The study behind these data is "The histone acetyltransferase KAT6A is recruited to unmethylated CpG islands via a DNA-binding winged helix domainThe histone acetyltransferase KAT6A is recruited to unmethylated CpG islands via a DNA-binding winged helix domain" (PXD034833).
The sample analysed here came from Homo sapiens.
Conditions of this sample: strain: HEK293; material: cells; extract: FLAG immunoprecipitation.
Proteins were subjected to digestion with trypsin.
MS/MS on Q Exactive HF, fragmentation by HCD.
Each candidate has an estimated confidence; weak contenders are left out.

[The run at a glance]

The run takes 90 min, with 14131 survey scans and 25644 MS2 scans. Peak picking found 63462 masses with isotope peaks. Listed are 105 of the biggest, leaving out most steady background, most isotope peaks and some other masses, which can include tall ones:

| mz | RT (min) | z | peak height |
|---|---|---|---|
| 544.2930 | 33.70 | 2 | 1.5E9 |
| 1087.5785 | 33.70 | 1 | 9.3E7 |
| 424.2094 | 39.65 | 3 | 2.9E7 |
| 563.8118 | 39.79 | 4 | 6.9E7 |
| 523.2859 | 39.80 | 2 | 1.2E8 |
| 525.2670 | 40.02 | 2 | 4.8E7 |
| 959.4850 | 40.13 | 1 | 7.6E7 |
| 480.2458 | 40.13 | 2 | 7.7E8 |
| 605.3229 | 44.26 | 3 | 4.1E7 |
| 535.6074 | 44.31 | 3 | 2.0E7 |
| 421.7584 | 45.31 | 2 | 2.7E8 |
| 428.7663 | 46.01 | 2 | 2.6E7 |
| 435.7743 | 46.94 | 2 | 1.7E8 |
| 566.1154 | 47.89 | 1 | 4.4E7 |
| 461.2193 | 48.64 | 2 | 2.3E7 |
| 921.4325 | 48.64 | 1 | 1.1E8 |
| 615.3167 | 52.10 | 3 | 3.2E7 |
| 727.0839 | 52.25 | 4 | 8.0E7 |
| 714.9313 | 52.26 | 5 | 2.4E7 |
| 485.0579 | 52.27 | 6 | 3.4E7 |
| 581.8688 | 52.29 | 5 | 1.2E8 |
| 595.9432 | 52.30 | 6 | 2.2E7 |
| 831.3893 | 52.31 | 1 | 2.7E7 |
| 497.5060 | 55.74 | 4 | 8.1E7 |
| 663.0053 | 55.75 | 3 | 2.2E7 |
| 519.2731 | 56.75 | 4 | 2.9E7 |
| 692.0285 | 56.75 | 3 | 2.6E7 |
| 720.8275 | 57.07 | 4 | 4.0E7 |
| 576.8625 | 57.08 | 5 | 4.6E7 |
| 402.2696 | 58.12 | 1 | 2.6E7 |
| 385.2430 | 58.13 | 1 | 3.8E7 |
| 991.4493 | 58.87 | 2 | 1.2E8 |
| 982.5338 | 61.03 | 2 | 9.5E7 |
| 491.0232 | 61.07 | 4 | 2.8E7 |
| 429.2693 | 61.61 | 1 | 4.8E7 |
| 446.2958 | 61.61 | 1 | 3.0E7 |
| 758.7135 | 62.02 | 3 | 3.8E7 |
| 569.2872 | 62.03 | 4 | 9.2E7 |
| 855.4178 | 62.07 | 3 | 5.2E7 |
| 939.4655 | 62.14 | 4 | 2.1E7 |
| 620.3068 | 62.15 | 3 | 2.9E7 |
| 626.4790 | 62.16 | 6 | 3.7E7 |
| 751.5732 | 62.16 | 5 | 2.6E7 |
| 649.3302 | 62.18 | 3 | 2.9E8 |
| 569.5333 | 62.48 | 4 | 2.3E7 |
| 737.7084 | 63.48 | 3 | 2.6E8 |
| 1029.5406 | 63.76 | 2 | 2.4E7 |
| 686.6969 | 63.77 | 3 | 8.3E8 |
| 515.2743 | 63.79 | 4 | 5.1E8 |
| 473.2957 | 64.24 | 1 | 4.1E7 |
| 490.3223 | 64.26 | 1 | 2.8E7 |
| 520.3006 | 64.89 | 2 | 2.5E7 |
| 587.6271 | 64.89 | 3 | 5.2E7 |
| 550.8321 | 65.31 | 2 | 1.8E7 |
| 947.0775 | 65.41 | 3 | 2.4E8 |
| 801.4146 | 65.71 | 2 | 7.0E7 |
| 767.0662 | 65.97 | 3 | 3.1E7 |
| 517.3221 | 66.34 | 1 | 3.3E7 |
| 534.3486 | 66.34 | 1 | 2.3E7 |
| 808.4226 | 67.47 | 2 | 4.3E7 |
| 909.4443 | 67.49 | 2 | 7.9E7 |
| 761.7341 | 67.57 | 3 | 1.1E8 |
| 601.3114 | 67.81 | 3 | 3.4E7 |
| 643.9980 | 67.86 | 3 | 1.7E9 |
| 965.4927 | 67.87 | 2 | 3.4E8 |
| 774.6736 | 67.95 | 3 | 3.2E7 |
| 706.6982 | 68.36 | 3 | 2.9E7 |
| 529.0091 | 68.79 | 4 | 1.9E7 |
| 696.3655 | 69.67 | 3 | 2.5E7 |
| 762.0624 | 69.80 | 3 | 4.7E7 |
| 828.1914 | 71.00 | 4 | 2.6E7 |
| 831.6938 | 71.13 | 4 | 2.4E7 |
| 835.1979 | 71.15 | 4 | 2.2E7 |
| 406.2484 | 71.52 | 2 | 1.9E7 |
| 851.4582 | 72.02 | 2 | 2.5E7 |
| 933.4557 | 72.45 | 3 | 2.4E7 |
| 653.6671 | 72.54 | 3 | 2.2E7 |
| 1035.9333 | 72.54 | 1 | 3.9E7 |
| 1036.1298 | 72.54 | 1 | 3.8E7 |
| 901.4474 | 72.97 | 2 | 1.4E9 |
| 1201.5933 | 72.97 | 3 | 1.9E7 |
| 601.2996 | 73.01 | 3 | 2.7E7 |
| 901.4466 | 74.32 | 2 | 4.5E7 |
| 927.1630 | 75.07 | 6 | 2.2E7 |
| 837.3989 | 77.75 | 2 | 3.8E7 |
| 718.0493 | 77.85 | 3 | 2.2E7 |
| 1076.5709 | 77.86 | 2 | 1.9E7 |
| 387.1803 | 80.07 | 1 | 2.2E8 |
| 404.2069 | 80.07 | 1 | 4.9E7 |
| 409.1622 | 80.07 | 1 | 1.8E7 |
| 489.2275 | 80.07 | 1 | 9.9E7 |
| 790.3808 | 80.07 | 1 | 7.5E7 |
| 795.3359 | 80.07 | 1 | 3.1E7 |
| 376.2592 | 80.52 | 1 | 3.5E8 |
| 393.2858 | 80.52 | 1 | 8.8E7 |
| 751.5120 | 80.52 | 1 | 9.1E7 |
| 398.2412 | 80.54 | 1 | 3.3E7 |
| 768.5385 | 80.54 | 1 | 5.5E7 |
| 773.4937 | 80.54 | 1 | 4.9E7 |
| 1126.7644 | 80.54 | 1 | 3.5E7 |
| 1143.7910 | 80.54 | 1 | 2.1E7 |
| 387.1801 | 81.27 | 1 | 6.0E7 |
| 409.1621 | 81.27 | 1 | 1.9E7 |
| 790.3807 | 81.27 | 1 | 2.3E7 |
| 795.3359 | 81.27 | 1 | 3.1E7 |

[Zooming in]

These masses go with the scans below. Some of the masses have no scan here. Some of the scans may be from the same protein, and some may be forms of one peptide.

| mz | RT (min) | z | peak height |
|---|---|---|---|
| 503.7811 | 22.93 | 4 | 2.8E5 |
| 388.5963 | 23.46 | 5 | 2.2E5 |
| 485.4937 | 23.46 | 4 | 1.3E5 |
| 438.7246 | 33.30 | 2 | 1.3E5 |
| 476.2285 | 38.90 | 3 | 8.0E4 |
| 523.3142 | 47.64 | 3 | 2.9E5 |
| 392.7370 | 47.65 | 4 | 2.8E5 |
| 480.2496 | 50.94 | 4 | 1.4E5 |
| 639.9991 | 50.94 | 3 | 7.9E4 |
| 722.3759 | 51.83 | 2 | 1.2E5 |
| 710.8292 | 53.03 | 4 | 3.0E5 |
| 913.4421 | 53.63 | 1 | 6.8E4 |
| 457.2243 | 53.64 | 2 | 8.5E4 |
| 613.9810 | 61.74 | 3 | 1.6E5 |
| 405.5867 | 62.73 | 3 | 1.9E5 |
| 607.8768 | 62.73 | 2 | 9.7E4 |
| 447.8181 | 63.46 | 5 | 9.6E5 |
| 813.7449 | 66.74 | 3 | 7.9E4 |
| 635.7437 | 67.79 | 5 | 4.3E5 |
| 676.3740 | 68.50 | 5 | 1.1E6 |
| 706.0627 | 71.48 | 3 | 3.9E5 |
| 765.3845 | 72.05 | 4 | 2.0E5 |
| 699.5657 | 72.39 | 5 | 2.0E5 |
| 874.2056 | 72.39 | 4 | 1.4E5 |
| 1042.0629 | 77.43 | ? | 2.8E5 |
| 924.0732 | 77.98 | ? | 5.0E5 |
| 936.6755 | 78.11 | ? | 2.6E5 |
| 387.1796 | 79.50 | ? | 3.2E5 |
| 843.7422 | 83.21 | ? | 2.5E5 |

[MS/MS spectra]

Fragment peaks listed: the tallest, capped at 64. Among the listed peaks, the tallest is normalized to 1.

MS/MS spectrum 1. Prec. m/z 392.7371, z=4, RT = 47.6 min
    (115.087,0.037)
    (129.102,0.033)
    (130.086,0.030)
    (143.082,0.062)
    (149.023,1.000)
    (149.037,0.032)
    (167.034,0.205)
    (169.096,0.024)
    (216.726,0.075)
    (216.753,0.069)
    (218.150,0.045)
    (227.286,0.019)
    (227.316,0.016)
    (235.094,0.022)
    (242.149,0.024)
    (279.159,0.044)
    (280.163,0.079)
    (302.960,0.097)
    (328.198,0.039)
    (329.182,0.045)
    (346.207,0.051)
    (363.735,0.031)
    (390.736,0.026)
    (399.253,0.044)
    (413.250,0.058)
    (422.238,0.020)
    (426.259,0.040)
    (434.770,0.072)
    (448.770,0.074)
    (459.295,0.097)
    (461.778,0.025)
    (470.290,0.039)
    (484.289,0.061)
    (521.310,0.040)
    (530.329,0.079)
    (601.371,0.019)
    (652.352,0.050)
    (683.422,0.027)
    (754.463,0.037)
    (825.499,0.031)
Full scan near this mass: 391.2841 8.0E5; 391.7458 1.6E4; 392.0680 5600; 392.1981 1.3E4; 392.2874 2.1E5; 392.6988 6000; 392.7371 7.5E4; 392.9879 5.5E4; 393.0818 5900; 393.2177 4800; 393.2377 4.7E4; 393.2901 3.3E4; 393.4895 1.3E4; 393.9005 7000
Best candidate: LRVDKAAAAAAALQAK 99%
Source protein: Large ribosomal subunit protein uL4 (RPL4, P36578)
Annotation:
m/z 218.150: y2
m/z 346.207: y3
m/z 459.295: y4
m/z 530.329: y5
m/z 601.371: y6
m/z 484.289: b4
m/z 683.422: b6
m/z 754.463: b7
m/z 825.499: b8
m/z 413.250: b8^2+
m/z 448.770: b9^2+
m/z 129.102: y1-H2O
m/z 130.086: y1-NH3
m/z 329.182: y3-NH3
m/z 328.198: y7-NH3^2+

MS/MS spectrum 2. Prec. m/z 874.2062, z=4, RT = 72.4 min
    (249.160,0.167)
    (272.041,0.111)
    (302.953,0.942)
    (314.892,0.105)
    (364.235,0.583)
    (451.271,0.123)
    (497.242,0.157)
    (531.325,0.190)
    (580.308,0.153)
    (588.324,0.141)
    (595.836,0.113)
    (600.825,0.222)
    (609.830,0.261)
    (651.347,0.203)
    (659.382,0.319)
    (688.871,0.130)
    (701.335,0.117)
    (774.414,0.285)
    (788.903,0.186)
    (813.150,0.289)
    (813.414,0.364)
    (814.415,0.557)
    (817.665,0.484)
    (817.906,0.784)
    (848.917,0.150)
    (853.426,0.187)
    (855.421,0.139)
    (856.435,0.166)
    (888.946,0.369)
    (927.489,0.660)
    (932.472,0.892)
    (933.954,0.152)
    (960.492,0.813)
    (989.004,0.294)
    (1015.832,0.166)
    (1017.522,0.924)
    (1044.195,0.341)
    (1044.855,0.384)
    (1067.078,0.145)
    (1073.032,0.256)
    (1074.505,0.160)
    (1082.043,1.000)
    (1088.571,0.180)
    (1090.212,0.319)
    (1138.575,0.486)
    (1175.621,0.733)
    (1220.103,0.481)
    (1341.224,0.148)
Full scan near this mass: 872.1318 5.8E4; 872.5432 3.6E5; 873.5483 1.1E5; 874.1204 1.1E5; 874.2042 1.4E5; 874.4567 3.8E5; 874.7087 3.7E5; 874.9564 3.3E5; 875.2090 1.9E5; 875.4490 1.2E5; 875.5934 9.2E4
Best candidate: LLHSEAYLKYIEGLSAESNSISKWDQTLAAR 99%
Source protein: Protein polybromo-1 (PBRM1, Q86U86)
Annotation:
m/z 531.325: y5
m/z 659.382: y6
m/z 774.414: y7
m/z 960.492: y8
m/z 1088.571: y9
m/z 1175.621: y10
m/z 788.903: y14^2+
m/z 853.426: y15^2+
m/z 888.946: y16^2+
m/z 932.472: y17^2+
m/z 989.004: y18^2+
m/z 1017.522: y19^2+
m/z 1082.043: y20^2+
m/z 1138.575: y21^2+
m/z 1220.103: y22^2+
m/z 856.435: y23^3+
m/z 1044.195: y28^3+
m/z 817.665: y29^4+
m/z 364.235: b3
m/z 451.271: b4
m/z 580.308: b5
m/z 651.347: b6
m/z 814.415: b7
m/z 927.489: b8
m/z 609.830: b10^2+
m/z 1073.032: y20-H2O^2+
m/z 600.825: b10-H2O^2+

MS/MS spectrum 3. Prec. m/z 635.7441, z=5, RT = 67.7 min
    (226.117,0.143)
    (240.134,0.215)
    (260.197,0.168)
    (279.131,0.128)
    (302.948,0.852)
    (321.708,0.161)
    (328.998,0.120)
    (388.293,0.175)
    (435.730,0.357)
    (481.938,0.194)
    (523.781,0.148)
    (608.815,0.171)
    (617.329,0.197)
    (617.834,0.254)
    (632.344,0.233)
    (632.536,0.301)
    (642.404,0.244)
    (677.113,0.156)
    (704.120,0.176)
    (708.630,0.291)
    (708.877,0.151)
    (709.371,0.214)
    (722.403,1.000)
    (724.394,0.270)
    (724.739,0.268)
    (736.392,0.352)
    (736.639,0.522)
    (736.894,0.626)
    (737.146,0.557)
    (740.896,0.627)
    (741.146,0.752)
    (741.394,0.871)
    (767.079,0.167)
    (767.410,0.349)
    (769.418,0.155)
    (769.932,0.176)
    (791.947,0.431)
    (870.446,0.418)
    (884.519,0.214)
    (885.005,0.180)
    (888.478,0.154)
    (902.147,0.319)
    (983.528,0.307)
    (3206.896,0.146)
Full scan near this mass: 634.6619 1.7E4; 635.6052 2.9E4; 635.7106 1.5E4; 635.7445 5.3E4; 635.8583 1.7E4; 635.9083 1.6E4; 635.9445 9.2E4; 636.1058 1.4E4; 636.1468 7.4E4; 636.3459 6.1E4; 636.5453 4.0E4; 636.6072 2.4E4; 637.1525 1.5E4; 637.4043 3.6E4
Best candidate: not identified

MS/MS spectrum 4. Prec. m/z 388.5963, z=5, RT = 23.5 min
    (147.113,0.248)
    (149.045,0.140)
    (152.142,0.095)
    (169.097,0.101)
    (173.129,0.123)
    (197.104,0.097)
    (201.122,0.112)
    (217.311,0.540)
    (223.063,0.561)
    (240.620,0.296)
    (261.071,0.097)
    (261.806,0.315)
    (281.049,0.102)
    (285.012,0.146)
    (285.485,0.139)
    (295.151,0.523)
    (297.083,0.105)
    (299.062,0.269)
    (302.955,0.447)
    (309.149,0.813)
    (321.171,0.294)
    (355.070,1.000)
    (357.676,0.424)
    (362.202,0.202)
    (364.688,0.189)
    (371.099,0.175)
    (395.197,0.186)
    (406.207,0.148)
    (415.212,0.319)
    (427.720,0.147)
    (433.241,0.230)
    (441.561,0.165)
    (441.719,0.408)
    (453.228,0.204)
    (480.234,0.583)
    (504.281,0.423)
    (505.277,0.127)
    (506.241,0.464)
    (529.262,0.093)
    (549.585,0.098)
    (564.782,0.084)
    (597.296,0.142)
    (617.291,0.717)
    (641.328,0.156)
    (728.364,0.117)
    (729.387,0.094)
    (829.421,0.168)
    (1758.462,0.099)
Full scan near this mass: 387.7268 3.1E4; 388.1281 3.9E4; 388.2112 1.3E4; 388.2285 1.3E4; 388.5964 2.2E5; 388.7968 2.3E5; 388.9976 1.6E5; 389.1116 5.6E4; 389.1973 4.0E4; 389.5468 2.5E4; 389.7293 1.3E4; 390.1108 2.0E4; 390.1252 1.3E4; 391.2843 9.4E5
Best candidate: HRADHPPAEVTSHAASGAK 99%
Source protein: LIM domain and actin-binding protein 1 (LIMA1, Q9UHB6)
Annotation:
m/z 147.113: y1
m/z 362.202: y4
m/z 433.241: y5
m/z 504.281: y6
m/z 641.328: y7
m/z 321.171: y7^2+
m/z 728.364: y8
m/z 364.688: y8^2+
m/z 829.421: y9
m/z 415.212: y9^2+
m/z 529.262: y11^2+
m/z 564.782: y12^2+
m/z 441.561: y14^3+
m/z 480.234: b4
m/z 240.620: b4^2+
m/z 617.291: b5
m/z 309.149: b5^2+
m/z 357.676: b6^2+
m/z 406.207: b7^2+
m/z 441.719: b8^2+
m/z 506.241: b9^2+
m/z 201.122: y2-NH3
m/z 597.296: b11-H2O^2+
m/z 169.097: internal-PA

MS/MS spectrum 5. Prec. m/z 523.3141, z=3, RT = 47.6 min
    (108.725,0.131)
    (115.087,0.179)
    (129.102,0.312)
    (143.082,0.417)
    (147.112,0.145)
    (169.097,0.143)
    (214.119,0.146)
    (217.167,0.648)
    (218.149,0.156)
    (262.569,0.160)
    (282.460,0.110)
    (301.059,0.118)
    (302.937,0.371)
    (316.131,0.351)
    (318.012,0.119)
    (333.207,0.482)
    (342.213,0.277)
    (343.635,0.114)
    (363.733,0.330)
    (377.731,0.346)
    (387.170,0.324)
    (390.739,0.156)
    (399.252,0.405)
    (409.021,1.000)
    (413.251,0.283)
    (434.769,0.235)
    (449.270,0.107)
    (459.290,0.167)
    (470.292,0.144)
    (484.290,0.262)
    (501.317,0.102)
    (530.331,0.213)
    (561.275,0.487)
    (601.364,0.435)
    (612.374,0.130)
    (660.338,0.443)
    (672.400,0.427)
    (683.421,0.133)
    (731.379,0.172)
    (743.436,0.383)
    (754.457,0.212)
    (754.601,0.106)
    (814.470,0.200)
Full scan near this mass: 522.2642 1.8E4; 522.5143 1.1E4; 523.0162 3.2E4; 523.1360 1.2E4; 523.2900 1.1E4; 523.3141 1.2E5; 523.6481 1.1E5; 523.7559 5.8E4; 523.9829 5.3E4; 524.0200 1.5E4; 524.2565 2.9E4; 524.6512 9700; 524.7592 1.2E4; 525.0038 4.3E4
Same neutral mass as scan 1, at another charge and at about the same time. The peaks in common include scan 1's b4, b6, b7, b8^2+, y2, y4, y5 and y6.
Best candidate: LRVDKAAAAAAALQAK 99%
Source protein: Large ribosomal subunit protein uL4 (RPL4, P36578)
Annotation:
m/z 147.112: y1
m/z 218.149: y2
m/z 459.290: y4
m/z 530.331: y5
m/z 601.364: y6
m/z 672.400: y7
m/z 743.436: y8
m/z 814.470: y9
m/z 484.290: b4
m/z 612.374: b5
m/z 683.421: b6
m/z 342.213: b6^2+
m/z 754.457: b7
m/z 377.731: b7^2+
m/z 413.251: b8^2+
m/z 129.102: y1-H2O
m/z 333.207: b6-H2O^2+
m/z 214.119: internal-AAA

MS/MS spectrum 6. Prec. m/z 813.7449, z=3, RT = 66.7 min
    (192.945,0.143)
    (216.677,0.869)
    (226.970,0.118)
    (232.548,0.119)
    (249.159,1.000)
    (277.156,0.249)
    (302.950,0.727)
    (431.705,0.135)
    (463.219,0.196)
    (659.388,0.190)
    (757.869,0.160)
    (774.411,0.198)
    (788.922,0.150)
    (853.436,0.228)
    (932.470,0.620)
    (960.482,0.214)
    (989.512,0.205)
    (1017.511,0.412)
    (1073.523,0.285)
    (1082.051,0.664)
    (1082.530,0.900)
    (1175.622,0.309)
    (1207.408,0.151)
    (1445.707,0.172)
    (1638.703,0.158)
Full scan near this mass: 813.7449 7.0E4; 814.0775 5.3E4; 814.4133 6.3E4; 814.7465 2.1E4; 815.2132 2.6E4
Against scan 2, the neutral mass is about 1054.58 Da lighter. Recurring here: that scan's y6, y7, y8, y10, y15^2+, y17^2+, y19^2+ and y20^2+.
Best candidate: YIEGLSAESNSISKWDQTLAAR 90%
Source protein: Protein polybromo-1 (PBRM1, Q86U86)
Annotation:
m/z 659.388: y6
m/z 774.411: y7
m/z 960.482: y8
m/z 1175.622: y10
m/z 788.922: y14^2+
m/z 853.436: y15^2+
m/z 932.470: y17^2+
m/z 1017.511: y19^2+
m/z 1082.051: y20^2+
m/z 277.156: b2
m/z 463.219: b4
m/z 1073.523: y20-NH3^2+
m/z 249.159: a2

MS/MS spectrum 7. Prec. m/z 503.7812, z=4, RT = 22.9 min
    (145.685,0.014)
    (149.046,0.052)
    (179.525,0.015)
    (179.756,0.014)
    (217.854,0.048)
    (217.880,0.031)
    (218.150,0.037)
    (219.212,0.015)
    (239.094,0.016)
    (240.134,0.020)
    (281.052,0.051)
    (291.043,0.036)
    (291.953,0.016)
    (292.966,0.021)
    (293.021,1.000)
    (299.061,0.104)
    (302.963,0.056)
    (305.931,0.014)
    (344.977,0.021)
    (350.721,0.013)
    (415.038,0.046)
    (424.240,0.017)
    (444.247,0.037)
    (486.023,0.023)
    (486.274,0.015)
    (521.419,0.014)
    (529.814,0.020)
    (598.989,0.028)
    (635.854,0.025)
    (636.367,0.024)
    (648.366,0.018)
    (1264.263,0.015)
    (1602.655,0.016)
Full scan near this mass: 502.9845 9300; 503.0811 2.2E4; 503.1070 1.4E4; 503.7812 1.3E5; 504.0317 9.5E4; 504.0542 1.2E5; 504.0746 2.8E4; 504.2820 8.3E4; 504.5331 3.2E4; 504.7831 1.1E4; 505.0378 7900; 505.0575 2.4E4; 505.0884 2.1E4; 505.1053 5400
Best candidate: LLVC[Carbamidomethyl]QVC[Carbamidomethyl]IKLADINGPAK 60% / anything else 40%
Source protein: cGMP-inhibited 3',5'-cyclic phosphodiesterase 3B (PDE3B, Q13370), if the peptide is right
Annotation:
m/z 218.150: y2
m/z 486.274: b4

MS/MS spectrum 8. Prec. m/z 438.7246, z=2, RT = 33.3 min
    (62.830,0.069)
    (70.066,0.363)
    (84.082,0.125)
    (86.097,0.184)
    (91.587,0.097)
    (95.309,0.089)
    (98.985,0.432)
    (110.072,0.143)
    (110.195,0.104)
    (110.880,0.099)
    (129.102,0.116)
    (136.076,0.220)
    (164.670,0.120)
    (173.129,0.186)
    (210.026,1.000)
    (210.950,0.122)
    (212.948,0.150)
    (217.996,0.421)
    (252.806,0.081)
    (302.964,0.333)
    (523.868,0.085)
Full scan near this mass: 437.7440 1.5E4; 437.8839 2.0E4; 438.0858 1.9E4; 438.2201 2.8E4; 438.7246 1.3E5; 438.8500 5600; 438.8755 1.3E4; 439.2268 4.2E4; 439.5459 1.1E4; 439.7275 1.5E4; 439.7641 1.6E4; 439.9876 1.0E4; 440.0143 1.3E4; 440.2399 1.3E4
Best candidate: no peptide assigned

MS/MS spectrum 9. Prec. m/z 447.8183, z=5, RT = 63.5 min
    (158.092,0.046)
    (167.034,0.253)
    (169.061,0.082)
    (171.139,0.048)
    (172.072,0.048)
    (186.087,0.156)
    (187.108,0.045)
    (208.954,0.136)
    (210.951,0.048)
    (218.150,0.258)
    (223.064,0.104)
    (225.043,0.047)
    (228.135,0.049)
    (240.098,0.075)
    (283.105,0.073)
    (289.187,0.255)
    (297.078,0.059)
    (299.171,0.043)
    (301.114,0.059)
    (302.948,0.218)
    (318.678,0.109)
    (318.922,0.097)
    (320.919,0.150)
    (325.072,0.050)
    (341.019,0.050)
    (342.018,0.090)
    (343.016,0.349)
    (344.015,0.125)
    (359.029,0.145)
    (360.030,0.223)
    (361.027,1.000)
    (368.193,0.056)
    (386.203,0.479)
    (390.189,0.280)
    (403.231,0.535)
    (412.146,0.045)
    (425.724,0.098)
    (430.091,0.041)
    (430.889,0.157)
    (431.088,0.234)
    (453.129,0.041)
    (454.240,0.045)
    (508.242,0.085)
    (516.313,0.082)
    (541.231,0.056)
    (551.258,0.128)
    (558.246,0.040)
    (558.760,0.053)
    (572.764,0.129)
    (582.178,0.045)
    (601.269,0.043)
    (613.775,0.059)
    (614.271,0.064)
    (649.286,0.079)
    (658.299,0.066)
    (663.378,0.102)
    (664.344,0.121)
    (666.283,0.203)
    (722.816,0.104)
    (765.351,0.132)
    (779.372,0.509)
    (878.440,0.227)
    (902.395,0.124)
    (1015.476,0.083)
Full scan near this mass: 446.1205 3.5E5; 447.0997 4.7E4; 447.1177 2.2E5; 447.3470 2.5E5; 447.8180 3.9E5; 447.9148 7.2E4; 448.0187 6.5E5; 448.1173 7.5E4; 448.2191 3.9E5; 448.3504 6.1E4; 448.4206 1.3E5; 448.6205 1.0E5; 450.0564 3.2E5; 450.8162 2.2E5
Best candidate: unidentified

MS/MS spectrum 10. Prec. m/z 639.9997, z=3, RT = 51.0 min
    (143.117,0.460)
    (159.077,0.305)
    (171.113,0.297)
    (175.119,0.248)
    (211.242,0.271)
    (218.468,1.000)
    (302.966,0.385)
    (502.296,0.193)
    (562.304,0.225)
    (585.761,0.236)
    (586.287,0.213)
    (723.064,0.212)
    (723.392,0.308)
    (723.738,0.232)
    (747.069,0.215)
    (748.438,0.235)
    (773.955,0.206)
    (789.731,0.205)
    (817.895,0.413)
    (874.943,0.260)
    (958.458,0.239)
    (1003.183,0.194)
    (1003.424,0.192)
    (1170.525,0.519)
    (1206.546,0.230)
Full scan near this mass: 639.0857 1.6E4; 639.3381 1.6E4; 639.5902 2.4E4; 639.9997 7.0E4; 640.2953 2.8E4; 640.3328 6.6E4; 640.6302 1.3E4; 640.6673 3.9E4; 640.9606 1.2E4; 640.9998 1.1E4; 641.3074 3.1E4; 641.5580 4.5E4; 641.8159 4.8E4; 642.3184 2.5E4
Best candidate: AVIKAQHPDYSFGELSR 90%
Source protein: Protein polybromo-1 (PBRM1, Q86U86)
Annotation:
m/z 175.119: y1
m/z 958.458: y8
m/z 1170.525: y10
m/z 817.895: y14^2+
m/z 171.113: b2
m/z 748.438: b7
m/z 562.304: b10^2+
m/z 143.117: a2

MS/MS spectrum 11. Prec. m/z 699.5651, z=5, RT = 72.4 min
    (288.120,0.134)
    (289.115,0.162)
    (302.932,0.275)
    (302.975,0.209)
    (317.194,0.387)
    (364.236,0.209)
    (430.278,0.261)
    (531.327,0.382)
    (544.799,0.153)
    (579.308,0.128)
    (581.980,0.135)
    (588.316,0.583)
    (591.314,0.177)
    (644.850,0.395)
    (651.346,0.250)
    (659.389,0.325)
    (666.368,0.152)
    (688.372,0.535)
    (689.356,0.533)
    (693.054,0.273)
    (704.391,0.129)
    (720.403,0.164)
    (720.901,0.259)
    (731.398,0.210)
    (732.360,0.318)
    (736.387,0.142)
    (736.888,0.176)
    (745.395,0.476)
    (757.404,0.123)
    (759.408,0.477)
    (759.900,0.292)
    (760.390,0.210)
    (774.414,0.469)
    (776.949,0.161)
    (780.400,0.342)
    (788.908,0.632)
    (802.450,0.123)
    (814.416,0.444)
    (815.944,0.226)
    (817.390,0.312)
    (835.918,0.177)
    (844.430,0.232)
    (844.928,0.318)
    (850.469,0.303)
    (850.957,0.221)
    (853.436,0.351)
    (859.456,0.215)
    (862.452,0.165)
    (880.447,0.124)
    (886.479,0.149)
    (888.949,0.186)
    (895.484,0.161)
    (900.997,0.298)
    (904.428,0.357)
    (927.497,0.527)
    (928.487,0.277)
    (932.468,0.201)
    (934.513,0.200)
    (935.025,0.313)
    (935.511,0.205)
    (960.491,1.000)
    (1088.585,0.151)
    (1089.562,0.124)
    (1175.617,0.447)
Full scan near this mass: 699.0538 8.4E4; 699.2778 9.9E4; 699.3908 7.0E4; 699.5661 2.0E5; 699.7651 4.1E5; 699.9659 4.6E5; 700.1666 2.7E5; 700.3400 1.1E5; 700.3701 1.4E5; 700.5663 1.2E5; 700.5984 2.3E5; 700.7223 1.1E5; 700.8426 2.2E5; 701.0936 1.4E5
The same neutral mass as scan 2, at another charge and at about the same time. Shared peaks include that scan's y7, y8, y9, y10, y14^2+, y15^2+, y16^2+ and y17^2+.
Best candidate: LLHSEAYLKYIEGLSAESNSISKWDQTLAAR 99%
Source protein: Protein polybromo-1 (PBRM1, Q86U86)
Annotation:
m/z 317.194: y3
m/z 430.278: y4
m/z 531.327: y5
m/z 659.389: y6
m/z 774.414: y7
m/z 960.491: y8
m/z 1088.585: y9
m/z 544.799: y9^2+
m/z 1175.617: y10
m/z 588.316: y10^2+
m/z 644.850: y11^2+
m/z 688.372: y12^2+
m/z 745.395: y13^2+
m/z 788.908: y14^2+
m/z 853.436: y15^2+
m/z 888.949: y16^2+
m/z 932.468: y17^2+
m/z 364.236: b3
m/z 651.346: b6
m/z 814.416: b7
m/z 927.497: b8
m/z 666.368: b11^2+
m/z 759.408: b13^2+
m/z 815.944: b14^2+
m/z 859.456: b15^2+
m/z 579.308: y10-H2O^2+
m/z 736.387: y13-H2O^2+
m/z 736.888: y13-NH3^2+
m/z 780.400: y14-NH3^2+
m/z 844.430: y15-H2O^2+
m/z 844.928: y15-NH3^2+
m/z 880.447: y16-NH3^2+
m/z 850.469: b15-H2O^2+
m/z 850.957: b15-NH3^2+
m/z 886.479: b16-NH3^2+
m/z 288.120: internal-SEA
m/z 289.115: internal-SNS

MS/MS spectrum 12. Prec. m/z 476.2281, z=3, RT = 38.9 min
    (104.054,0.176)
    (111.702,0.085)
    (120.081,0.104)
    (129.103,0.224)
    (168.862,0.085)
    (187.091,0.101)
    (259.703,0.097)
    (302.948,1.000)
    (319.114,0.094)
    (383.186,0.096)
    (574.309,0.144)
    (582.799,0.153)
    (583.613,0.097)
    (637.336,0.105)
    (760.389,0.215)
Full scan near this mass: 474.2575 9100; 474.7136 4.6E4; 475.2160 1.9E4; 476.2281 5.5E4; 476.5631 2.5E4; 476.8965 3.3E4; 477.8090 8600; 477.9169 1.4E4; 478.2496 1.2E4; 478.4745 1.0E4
Best candidate: MMFEKGEPTQTK 90%
Source protein: LIM domain and actin-binding protein 1 (LIMA1, Q9UHB6)
Annotation:
m/z 574.309: y5
m/z 760.389: y7
m/z 582.799: y10^2+
m/z 129.103: y1-H2O
m/z 104.054: Imm-M
m/z 120.081: Imm-F

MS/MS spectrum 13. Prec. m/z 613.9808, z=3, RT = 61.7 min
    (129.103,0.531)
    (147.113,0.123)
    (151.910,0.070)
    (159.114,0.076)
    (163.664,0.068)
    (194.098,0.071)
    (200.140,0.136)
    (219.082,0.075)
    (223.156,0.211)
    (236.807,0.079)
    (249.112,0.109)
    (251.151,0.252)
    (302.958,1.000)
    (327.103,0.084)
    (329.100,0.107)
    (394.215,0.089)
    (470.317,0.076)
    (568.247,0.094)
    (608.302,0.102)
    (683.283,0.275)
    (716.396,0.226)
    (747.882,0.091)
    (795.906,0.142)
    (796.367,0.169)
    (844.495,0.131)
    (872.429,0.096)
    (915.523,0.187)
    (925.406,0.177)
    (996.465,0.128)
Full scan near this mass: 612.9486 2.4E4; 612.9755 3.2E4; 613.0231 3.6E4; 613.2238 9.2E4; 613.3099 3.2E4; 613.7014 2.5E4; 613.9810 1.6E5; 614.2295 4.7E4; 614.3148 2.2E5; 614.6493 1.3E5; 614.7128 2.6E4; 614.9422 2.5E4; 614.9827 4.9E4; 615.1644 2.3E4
Best candidate: HLDMADLEAKLQEAQK 99%
Source protein: 2-amino-3-ketobutyrate coenzyme A ligase, mitochondrial (GCAT, O75600)
Annotation:
m/z 147.113: y1
m/z 716.396: y6
m/z 844.495: y7
m/z 915.523: y8
m/z 251.151: b2
m/z 249.112: b4^2+
m/z 568.247: b5
m/z 683.283: b6
m/z 796.367: b7
m/z 925.406: b8
m/z 996.465: b9
m/z 129.103: y1-H2O
m/z 223.156: a2
m/z 608.302: p-NH3^3+
m/z 200.140: internal-AK

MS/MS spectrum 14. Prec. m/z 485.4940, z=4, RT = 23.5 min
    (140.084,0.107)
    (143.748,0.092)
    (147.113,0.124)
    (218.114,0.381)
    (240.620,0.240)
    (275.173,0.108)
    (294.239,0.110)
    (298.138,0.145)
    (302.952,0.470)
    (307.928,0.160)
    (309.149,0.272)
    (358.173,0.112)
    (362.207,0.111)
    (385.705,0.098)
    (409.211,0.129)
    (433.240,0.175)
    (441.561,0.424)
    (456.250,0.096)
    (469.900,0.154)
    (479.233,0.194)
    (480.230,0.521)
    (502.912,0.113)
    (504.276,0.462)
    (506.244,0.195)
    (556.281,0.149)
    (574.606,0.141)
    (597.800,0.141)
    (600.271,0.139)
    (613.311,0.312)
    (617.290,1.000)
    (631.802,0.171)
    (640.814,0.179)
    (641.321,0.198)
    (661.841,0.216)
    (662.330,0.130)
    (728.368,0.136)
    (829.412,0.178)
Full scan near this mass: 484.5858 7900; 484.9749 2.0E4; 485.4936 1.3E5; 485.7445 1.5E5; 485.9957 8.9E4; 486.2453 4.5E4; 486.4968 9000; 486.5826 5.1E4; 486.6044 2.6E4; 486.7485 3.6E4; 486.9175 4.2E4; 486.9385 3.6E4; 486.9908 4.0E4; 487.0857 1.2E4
Same neutral mass as scan 4, in a different charge state and at about the same time. Shared peaks include that scan's b9^2+, y1, y4, y5, y6, y8, y9 and y14^3+.
Best candidate: HRADHPPAEVTSHAASGAK 99%
Source protein: LIM domain and actin-binding protein 1 (LIMA1, Q9UHB6)
Annotation:
m/z 147.113: y1
m/z 275.173: y3
m/z 362.207: y4
m/z 433.240: y5
m/z 504.276: y6
m/z 728.368: y8
m/z 829.412: y9
m/z 613.311: y13^2+
m/z 409.211: y13^3+
m/z 661.841: y14^2+
m/z 441.561: y14^3+
m/z 480.230: b4
m/z 240.620: b4^2+
m/z 617.290: b5
m/z 309.149: b5^2+
m/z 506.244: b9^2+
m/z 479.233: b13^3+
m/z 502.912: b14^3+
m/z 574.606: b17^3+
m/z 556.281: y12-NH3^2+
m/z 600.271: b5-NH3
m/z 640.814: b12-H2O^2+
m/z 298.138: internal-PAE
m/z 641.321: b12-H2O^2+ isotope

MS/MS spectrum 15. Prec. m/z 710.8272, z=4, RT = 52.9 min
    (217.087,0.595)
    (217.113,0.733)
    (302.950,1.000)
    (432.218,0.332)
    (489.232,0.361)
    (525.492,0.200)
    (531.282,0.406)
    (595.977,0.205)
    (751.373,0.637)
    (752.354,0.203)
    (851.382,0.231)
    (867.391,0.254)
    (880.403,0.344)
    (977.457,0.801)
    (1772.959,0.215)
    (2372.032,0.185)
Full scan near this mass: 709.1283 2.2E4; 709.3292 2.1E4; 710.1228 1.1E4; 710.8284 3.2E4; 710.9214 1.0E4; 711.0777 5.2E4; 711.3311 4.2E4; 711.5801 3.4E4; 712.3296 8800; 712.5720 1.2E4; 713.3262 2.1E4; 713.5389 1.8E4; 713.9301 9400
Best candidate: YPDHMKQHDFFKSAMPEGYVQER 60% / anything else 40%
Source protein: Green fluorescent protein (GFP, P42212, Aequorea victoria), if the peptide is right
Annotation:
m/z 432.218: y3
m/z 531.282: y4
m/z 751.373: y6
m/z 880.403: y7
m/z 977.457: y8
m/z 489.232: y8^2+

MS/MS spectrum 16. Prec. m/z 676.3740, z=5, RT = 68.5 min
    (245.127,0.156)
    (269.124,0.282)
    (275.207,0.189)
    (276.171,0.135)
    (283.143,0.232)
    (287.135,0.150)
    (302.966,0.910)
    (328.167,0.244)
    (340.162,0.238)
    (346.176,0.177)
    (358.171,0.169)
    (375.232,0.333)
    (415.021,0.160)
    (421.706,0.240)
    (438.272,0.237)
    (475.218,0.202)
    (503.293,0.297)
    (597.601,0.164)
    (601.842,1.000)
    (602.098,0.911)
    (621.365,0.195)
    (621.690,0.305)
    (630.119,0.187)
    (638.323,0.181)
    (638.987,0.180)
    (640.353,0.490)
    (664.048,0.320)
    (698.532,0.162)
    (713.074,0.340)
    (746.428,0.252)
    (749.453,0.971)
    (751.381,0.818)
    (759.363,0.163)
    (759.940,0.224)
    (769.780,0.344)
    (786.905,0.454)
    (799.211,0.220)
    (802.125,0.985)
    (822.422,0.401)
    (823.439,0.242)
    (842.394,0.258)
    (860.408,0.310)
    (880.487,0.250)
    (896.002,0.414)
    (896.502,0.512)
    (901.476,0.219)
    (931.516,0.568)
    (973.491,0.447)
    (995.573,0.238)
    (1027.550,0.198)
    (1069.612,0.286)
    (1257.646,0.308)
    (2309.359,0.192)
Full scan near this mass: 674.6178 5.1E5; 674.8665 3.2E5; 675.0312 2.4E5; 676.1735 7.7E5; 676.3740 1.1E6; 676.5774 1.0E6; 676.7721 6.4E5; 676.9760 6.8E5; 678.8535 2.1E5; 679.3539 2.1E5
Best candidate: GESSGKNVTLPAVFKAPIRPDIVNFVHTNLR picked at isotope +1 75% / anything else 25%
Source protein: Large ribosomal subunit protein uL4 (RPL4, P36578), if the peptide is right
Annotation:
m/z 503.293: y4
m/z 640.353: y5
m/z 896.002: y15^2+
m/z 931.516: y16^2+
m/z 995.573: y17^2+
m/z 664.048: y17^3+
m/z 713.074: y18^3+
m/z 769.780: y20^3+
m/z 802.125: y21^3+
m/z 759.363: b8
m/z 860.408: b9
m/z 973.491: b10
m/z 842.394: b9-H2O
m/z 421.706: b9-H2O^2+
m/z 896.502: y15^2+ isotope

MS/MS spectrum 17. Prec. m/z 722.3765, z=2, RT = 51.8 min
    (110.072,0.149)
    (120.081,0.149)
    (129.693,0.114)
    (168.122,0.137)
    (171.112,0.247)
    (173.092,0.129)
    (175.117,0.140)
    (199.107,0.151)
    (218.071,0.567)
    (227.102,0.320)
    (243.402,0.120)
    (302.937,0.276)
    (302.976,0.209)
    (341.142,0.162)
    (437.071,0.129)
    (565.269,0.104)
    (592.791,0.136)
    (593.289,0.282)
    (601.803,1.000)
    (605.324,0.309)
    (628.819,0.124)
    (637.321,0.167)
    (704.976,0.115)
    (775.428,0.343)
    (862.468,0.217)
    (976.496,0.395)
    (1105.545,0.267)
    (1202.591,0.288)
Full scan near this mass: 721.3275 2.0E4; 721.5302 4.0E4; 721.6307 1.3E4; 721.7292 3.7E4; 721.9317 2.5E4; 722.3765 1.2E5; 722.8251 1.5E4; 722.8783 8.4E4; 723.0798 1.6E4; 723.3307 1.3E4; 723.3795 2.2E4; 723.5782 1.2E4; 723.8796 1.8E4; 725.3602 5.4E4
Best candidate: LGAPENSGISTLER 99%
Source protein: FERM, ARHGEF and pleckstrin domain-containing protein 1 (FARP1, Q9Y4F1)
Annotation:
m/z 175.117: y1
m/z 605.324: y5
m/z 775.428: y7
m/z 862.468: y8
m/z 976.496: y9
m/z 1105.545: y10
m/z 1202.591: y11
m/z 601.803: y11^2+
m/z 637.321: y12^2+
m/z 171.112: b2
m/z 592.791: y11-H2O^2+
m/z 593.289: y11-NH3^2+
m/z 199.107: internal-PE-CO
m/z 227.102: internal-PE
m/z 341.142: internal-PEN

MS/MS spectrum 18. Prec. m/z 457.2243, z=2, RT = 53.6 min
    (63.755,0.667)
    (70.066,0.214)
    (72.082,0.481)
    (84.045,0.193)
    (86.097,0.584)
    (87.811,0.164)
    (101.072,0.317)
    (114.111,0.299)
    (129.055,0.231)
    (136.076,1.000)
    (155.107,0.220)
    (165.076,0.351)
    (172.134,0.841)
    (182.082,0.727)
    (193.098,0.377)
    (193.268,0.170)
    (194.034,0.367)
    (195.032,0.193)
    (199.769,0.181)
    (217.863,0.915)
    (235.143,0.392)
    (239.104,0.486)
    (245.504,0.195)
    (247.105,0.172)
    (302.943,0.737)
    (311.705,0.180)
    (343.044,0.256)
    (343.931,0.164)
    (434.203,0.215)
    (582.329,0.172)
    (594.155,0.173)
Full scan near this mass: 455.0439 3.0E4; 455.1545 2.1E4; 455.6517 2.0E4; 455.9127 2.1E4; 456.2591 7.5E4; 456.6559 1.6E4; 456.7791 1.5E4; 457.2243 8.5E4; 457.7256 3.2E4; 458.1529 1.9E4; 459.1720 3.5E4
Best candidate: VYNGLQGY 90%
Source protein: DnaJ homolog subfamily B member 11 (DNAJB11, Q9UBS4)
Annotation:
m/z 182.082: y1
m/z 239.104: y2
m/z 434.203: b4
m/z 235.143: a2
m/z 72.082: Imm-V
m/z 84.045: Imm-Q-NH3
m/z 86.097: Imm-L/I
m/z 101.072: Imm-Q
m/z 136.076: Imm-Y

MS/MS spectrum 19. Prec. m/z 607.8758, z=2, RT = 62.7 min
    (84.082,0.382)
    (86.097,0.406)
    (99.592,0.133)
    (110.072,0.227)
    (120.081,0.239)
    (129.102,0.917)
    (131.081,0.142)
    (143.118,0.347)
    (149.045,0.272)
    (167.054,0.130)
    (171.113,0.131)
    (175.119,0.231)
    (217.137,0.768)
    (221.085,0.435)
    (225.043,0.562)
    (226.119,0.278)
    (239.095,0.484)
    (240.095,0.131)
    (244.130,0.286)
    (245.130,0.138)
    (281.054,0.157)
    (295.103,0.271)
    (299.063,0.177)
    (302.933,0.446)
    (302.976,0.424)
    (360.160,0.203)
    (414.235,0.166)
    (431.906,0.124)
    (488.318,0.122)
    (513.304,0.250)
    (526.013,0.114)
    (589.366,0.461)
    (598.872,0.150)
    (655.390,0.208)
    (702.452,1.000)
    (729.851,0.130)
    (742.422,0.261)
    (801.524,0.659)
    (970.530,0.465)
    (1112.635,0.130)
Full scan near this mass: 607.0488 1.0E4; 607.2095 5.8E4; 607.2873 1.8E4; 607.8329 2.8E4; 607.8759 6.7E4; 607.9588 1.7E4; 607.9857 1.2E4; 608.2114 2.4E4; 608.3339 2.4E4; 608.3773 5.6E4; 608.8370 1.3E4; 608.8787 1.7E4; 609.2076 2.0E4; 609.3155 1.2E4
Best candidate: GLDKVITVLTR 99%
Source protein: Maternal embryonic leucine zipper kinase (MELK, Q14680)
Annotation:
m/z 175.119: y1
m/z 488.318: y4
m/z 589.366: y5
m/z 702.452: y6
m/z 801.524: y7
m/z 171.113: b2
m/z 414.235: b4
m/z 513.304: b5
m/z 143.118: a2
m/z 598.872: p-H2O^2+
m/z 84.082: Imm-K-NH3
m/z 86.097: Imm-L/I

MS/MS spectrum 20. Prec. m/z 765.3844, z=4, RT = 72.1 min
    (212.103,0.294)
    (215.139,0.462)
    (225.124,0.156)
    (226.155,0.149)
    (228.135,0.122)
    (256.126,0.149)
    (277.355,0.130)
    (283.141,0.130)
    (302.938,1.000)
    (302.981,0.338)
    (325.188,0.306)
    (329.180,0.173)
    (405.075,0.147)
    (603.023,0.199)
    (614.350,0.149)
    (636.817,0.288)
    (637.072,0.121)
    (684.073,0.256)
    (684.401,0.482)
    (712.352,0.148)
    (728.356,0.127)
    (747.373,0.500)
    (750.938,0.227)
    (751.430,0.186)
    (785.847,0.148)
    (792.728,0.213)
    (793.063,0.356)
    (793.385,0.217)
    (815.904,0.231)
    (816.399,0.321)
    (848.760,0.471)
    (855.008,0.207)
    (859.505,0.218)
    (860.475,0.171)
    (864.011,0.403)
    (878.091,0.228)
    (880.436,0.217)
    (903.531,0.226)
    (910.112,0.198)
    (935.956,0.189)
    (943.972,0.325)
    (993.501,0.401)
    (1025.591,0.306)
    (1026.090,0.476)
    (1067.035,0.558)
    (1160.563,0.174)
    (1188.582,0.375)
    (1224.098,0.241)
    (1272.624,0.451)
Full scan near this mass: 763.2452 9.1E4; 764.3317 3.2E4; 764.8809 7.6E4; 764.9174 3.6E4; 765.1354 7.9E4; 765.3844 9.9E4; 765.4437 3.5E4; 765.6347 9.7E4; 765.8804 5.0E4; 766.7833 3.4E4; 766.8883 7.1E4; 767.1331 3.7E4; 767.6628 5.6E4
Best candidate: TLNPSPAGWFVQQHPELELMSSFRER picked at isotope +2 90%
Source protein: Serine/threonine-protein kinase 11-interacting protein (STK11IP, Q8N1F8)
Annotation:
m/z 747.373: y12^2+
m/z 815.904: y13^2+
m/z 943.972: y15^2+
m/z 993.501: y16^2+
m/z 1067.035: y17^2+
m/z 1188.582: y19^2+
m/z 792.728: y19^3+
m/z 1224.098: y20^2+
m/z 816.399: y20^3+
m/z 1272.624: y21^2+
m/z 848.760: y21^3+
m/z 910.112: y23^3+
m/z 215.139: b2
m/z 329.180: b3
m/z 325.188: internal-LNP
m/z 793.063: y19^3+ isotope

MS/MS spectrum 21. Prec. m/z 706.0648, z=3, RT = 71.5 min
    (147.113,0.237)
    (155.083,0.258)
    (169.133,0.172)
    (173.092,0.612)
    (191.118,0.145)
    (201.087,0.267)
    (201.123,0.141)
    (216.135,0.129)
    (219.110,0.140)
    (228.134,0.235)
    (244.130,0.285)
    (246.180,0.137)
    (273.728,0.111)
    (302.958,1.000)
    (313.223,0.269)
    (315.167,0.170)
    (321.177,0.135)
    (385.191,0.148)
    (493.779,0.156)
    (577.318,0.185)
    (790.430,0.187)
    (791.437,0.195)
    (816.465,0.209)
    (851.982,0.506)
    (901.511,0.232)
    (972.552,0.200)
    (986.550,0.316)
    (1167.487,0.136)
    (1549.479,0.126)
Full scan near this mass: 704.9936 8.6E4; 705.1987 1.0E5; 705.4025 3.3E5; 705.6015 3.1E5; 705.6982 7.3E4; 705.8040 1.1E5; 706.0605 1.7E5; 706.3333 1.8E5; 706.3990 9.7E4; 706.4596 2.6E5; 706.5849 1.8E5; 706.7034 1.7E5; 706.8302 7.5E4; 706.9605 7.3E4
Best candidate: TAAAVAAQSGILDRTISVIMK 90%
Source protein: Sulfide:quinone oxidoreductase, mitochondrial (SQOR, Q9Y6N5)
Annotation:
m/z 147.113: y1
m/z 816.465: y15^2+
m/z 851.982: y16^2+
m/z 901.511: y17^2+
m/z 972.552: y19^2+
m/z 173.092: b2
m/z 244.130: b3
m/z 315.167: b4
m/z 155.083: b2-H2O
m/z 216.135: a3
m/z 201.123: internal-IS

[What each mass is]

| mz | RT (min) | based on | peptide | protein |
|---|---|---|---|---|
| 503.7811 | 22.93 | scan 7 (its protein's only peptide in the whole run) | LLVC[Carbamidomethyl]QVC[Carbamidomethyl]IKLADINGPAK (uncertain) | PDE3B, if the peptide is right (rests on one peptide) |
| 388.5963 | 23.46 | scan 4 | HRADHPPAEVTSHAASGAK | LIMA1 |
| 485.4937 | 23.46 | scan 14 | HRADHPPAEVTSHAASGAK | LIMA1 |
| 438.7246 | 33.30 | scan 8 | unknown | - |
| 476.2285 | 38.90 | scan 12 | MMFEKGEPTQTK | LIMA1 |
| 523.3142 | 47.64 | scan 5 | LRVDKAAAAAAALQAK | RPL4 |
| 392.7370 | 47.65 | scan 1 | LRVDKAAAAAAALQAK | RPL4 |
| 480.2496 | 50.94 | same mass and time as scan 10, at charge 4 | AVIKAQHPDYSFGELSR | PBRM1 |
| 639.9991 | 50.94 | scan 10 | AVIKAQHPDYSFGELSR | PBRM1 |
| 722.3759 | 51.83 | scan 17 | LGAPENSGISTLER | FARP1 |
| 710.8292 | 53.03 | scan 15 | YPDHMKQHDFFKSAMPEGYVQER (uncertain) | GFP, if the peptide is right |
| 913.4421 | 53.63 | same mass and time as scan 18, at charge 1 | VYNGLQGY | DNAJB11 |
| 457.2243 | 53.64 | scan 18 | VYNGLQGY | DNAJB11 |
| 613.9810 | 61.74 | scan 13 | HLDMADLEAKLQEAQK | GCAT |
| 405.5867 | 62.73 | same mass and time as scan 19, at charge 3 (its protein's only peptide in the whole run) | GLDKVITVLTR | MELK (rests on one peptide) |
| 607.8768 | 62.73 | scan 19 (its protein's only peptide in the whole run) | GLDKVITVLTR | MELK (rests on one peptide) |
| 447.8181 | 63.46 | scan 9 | unknown | - |
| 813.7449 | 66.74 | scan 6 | YIEGLSAESNSISKWDQTLAAR | PBRM1 |
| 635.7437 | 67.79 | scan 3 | unknown | - |
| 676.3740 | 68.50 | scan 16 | GESSGKNVTLPAVFKAPIRPDIVNFVHTNLR picked at isotope +1 (uncertain) | RPL4, if the peptide is right |
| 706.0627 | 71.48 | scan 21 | TAAAVAAQSGILDRTISVIMK | SQOR |
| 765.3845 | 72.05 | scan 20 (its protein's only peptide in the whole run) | TLNPSPAGWFVQQHPELELMSSFRER picked at isotope +2 | STK11IP (rests on one peptide) |
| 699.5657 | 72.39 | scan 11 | LLHSEAYLKYIEGLSAESNSISKWDQTLAAR | PBRM1 |
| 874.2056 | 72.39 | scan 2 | LLHSEAYLKYIEGLSAESNSISKWDQTLAAR | PBRM1 |
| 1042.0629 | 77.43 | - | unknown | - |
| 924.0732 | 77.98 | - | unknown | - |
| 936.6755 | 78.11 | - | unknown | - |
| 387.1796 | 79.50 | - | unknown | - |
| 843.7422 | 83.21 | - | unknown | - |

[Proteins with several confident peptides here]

- Scans 2, 6, 10 and 11: 3 peptides of Protein polybromo-1 (PBRM1, Q86U86). These scans cover residues 1395-1411 and 1604-1634 of its 1689 residues.
- Scans 4, 12 and 14: 2 peptides of LIM domain and actin-binding protein 1 (LIMA1, Q9UHB6). These scans cover residues 99-117 and 199-210 of its 759 residues.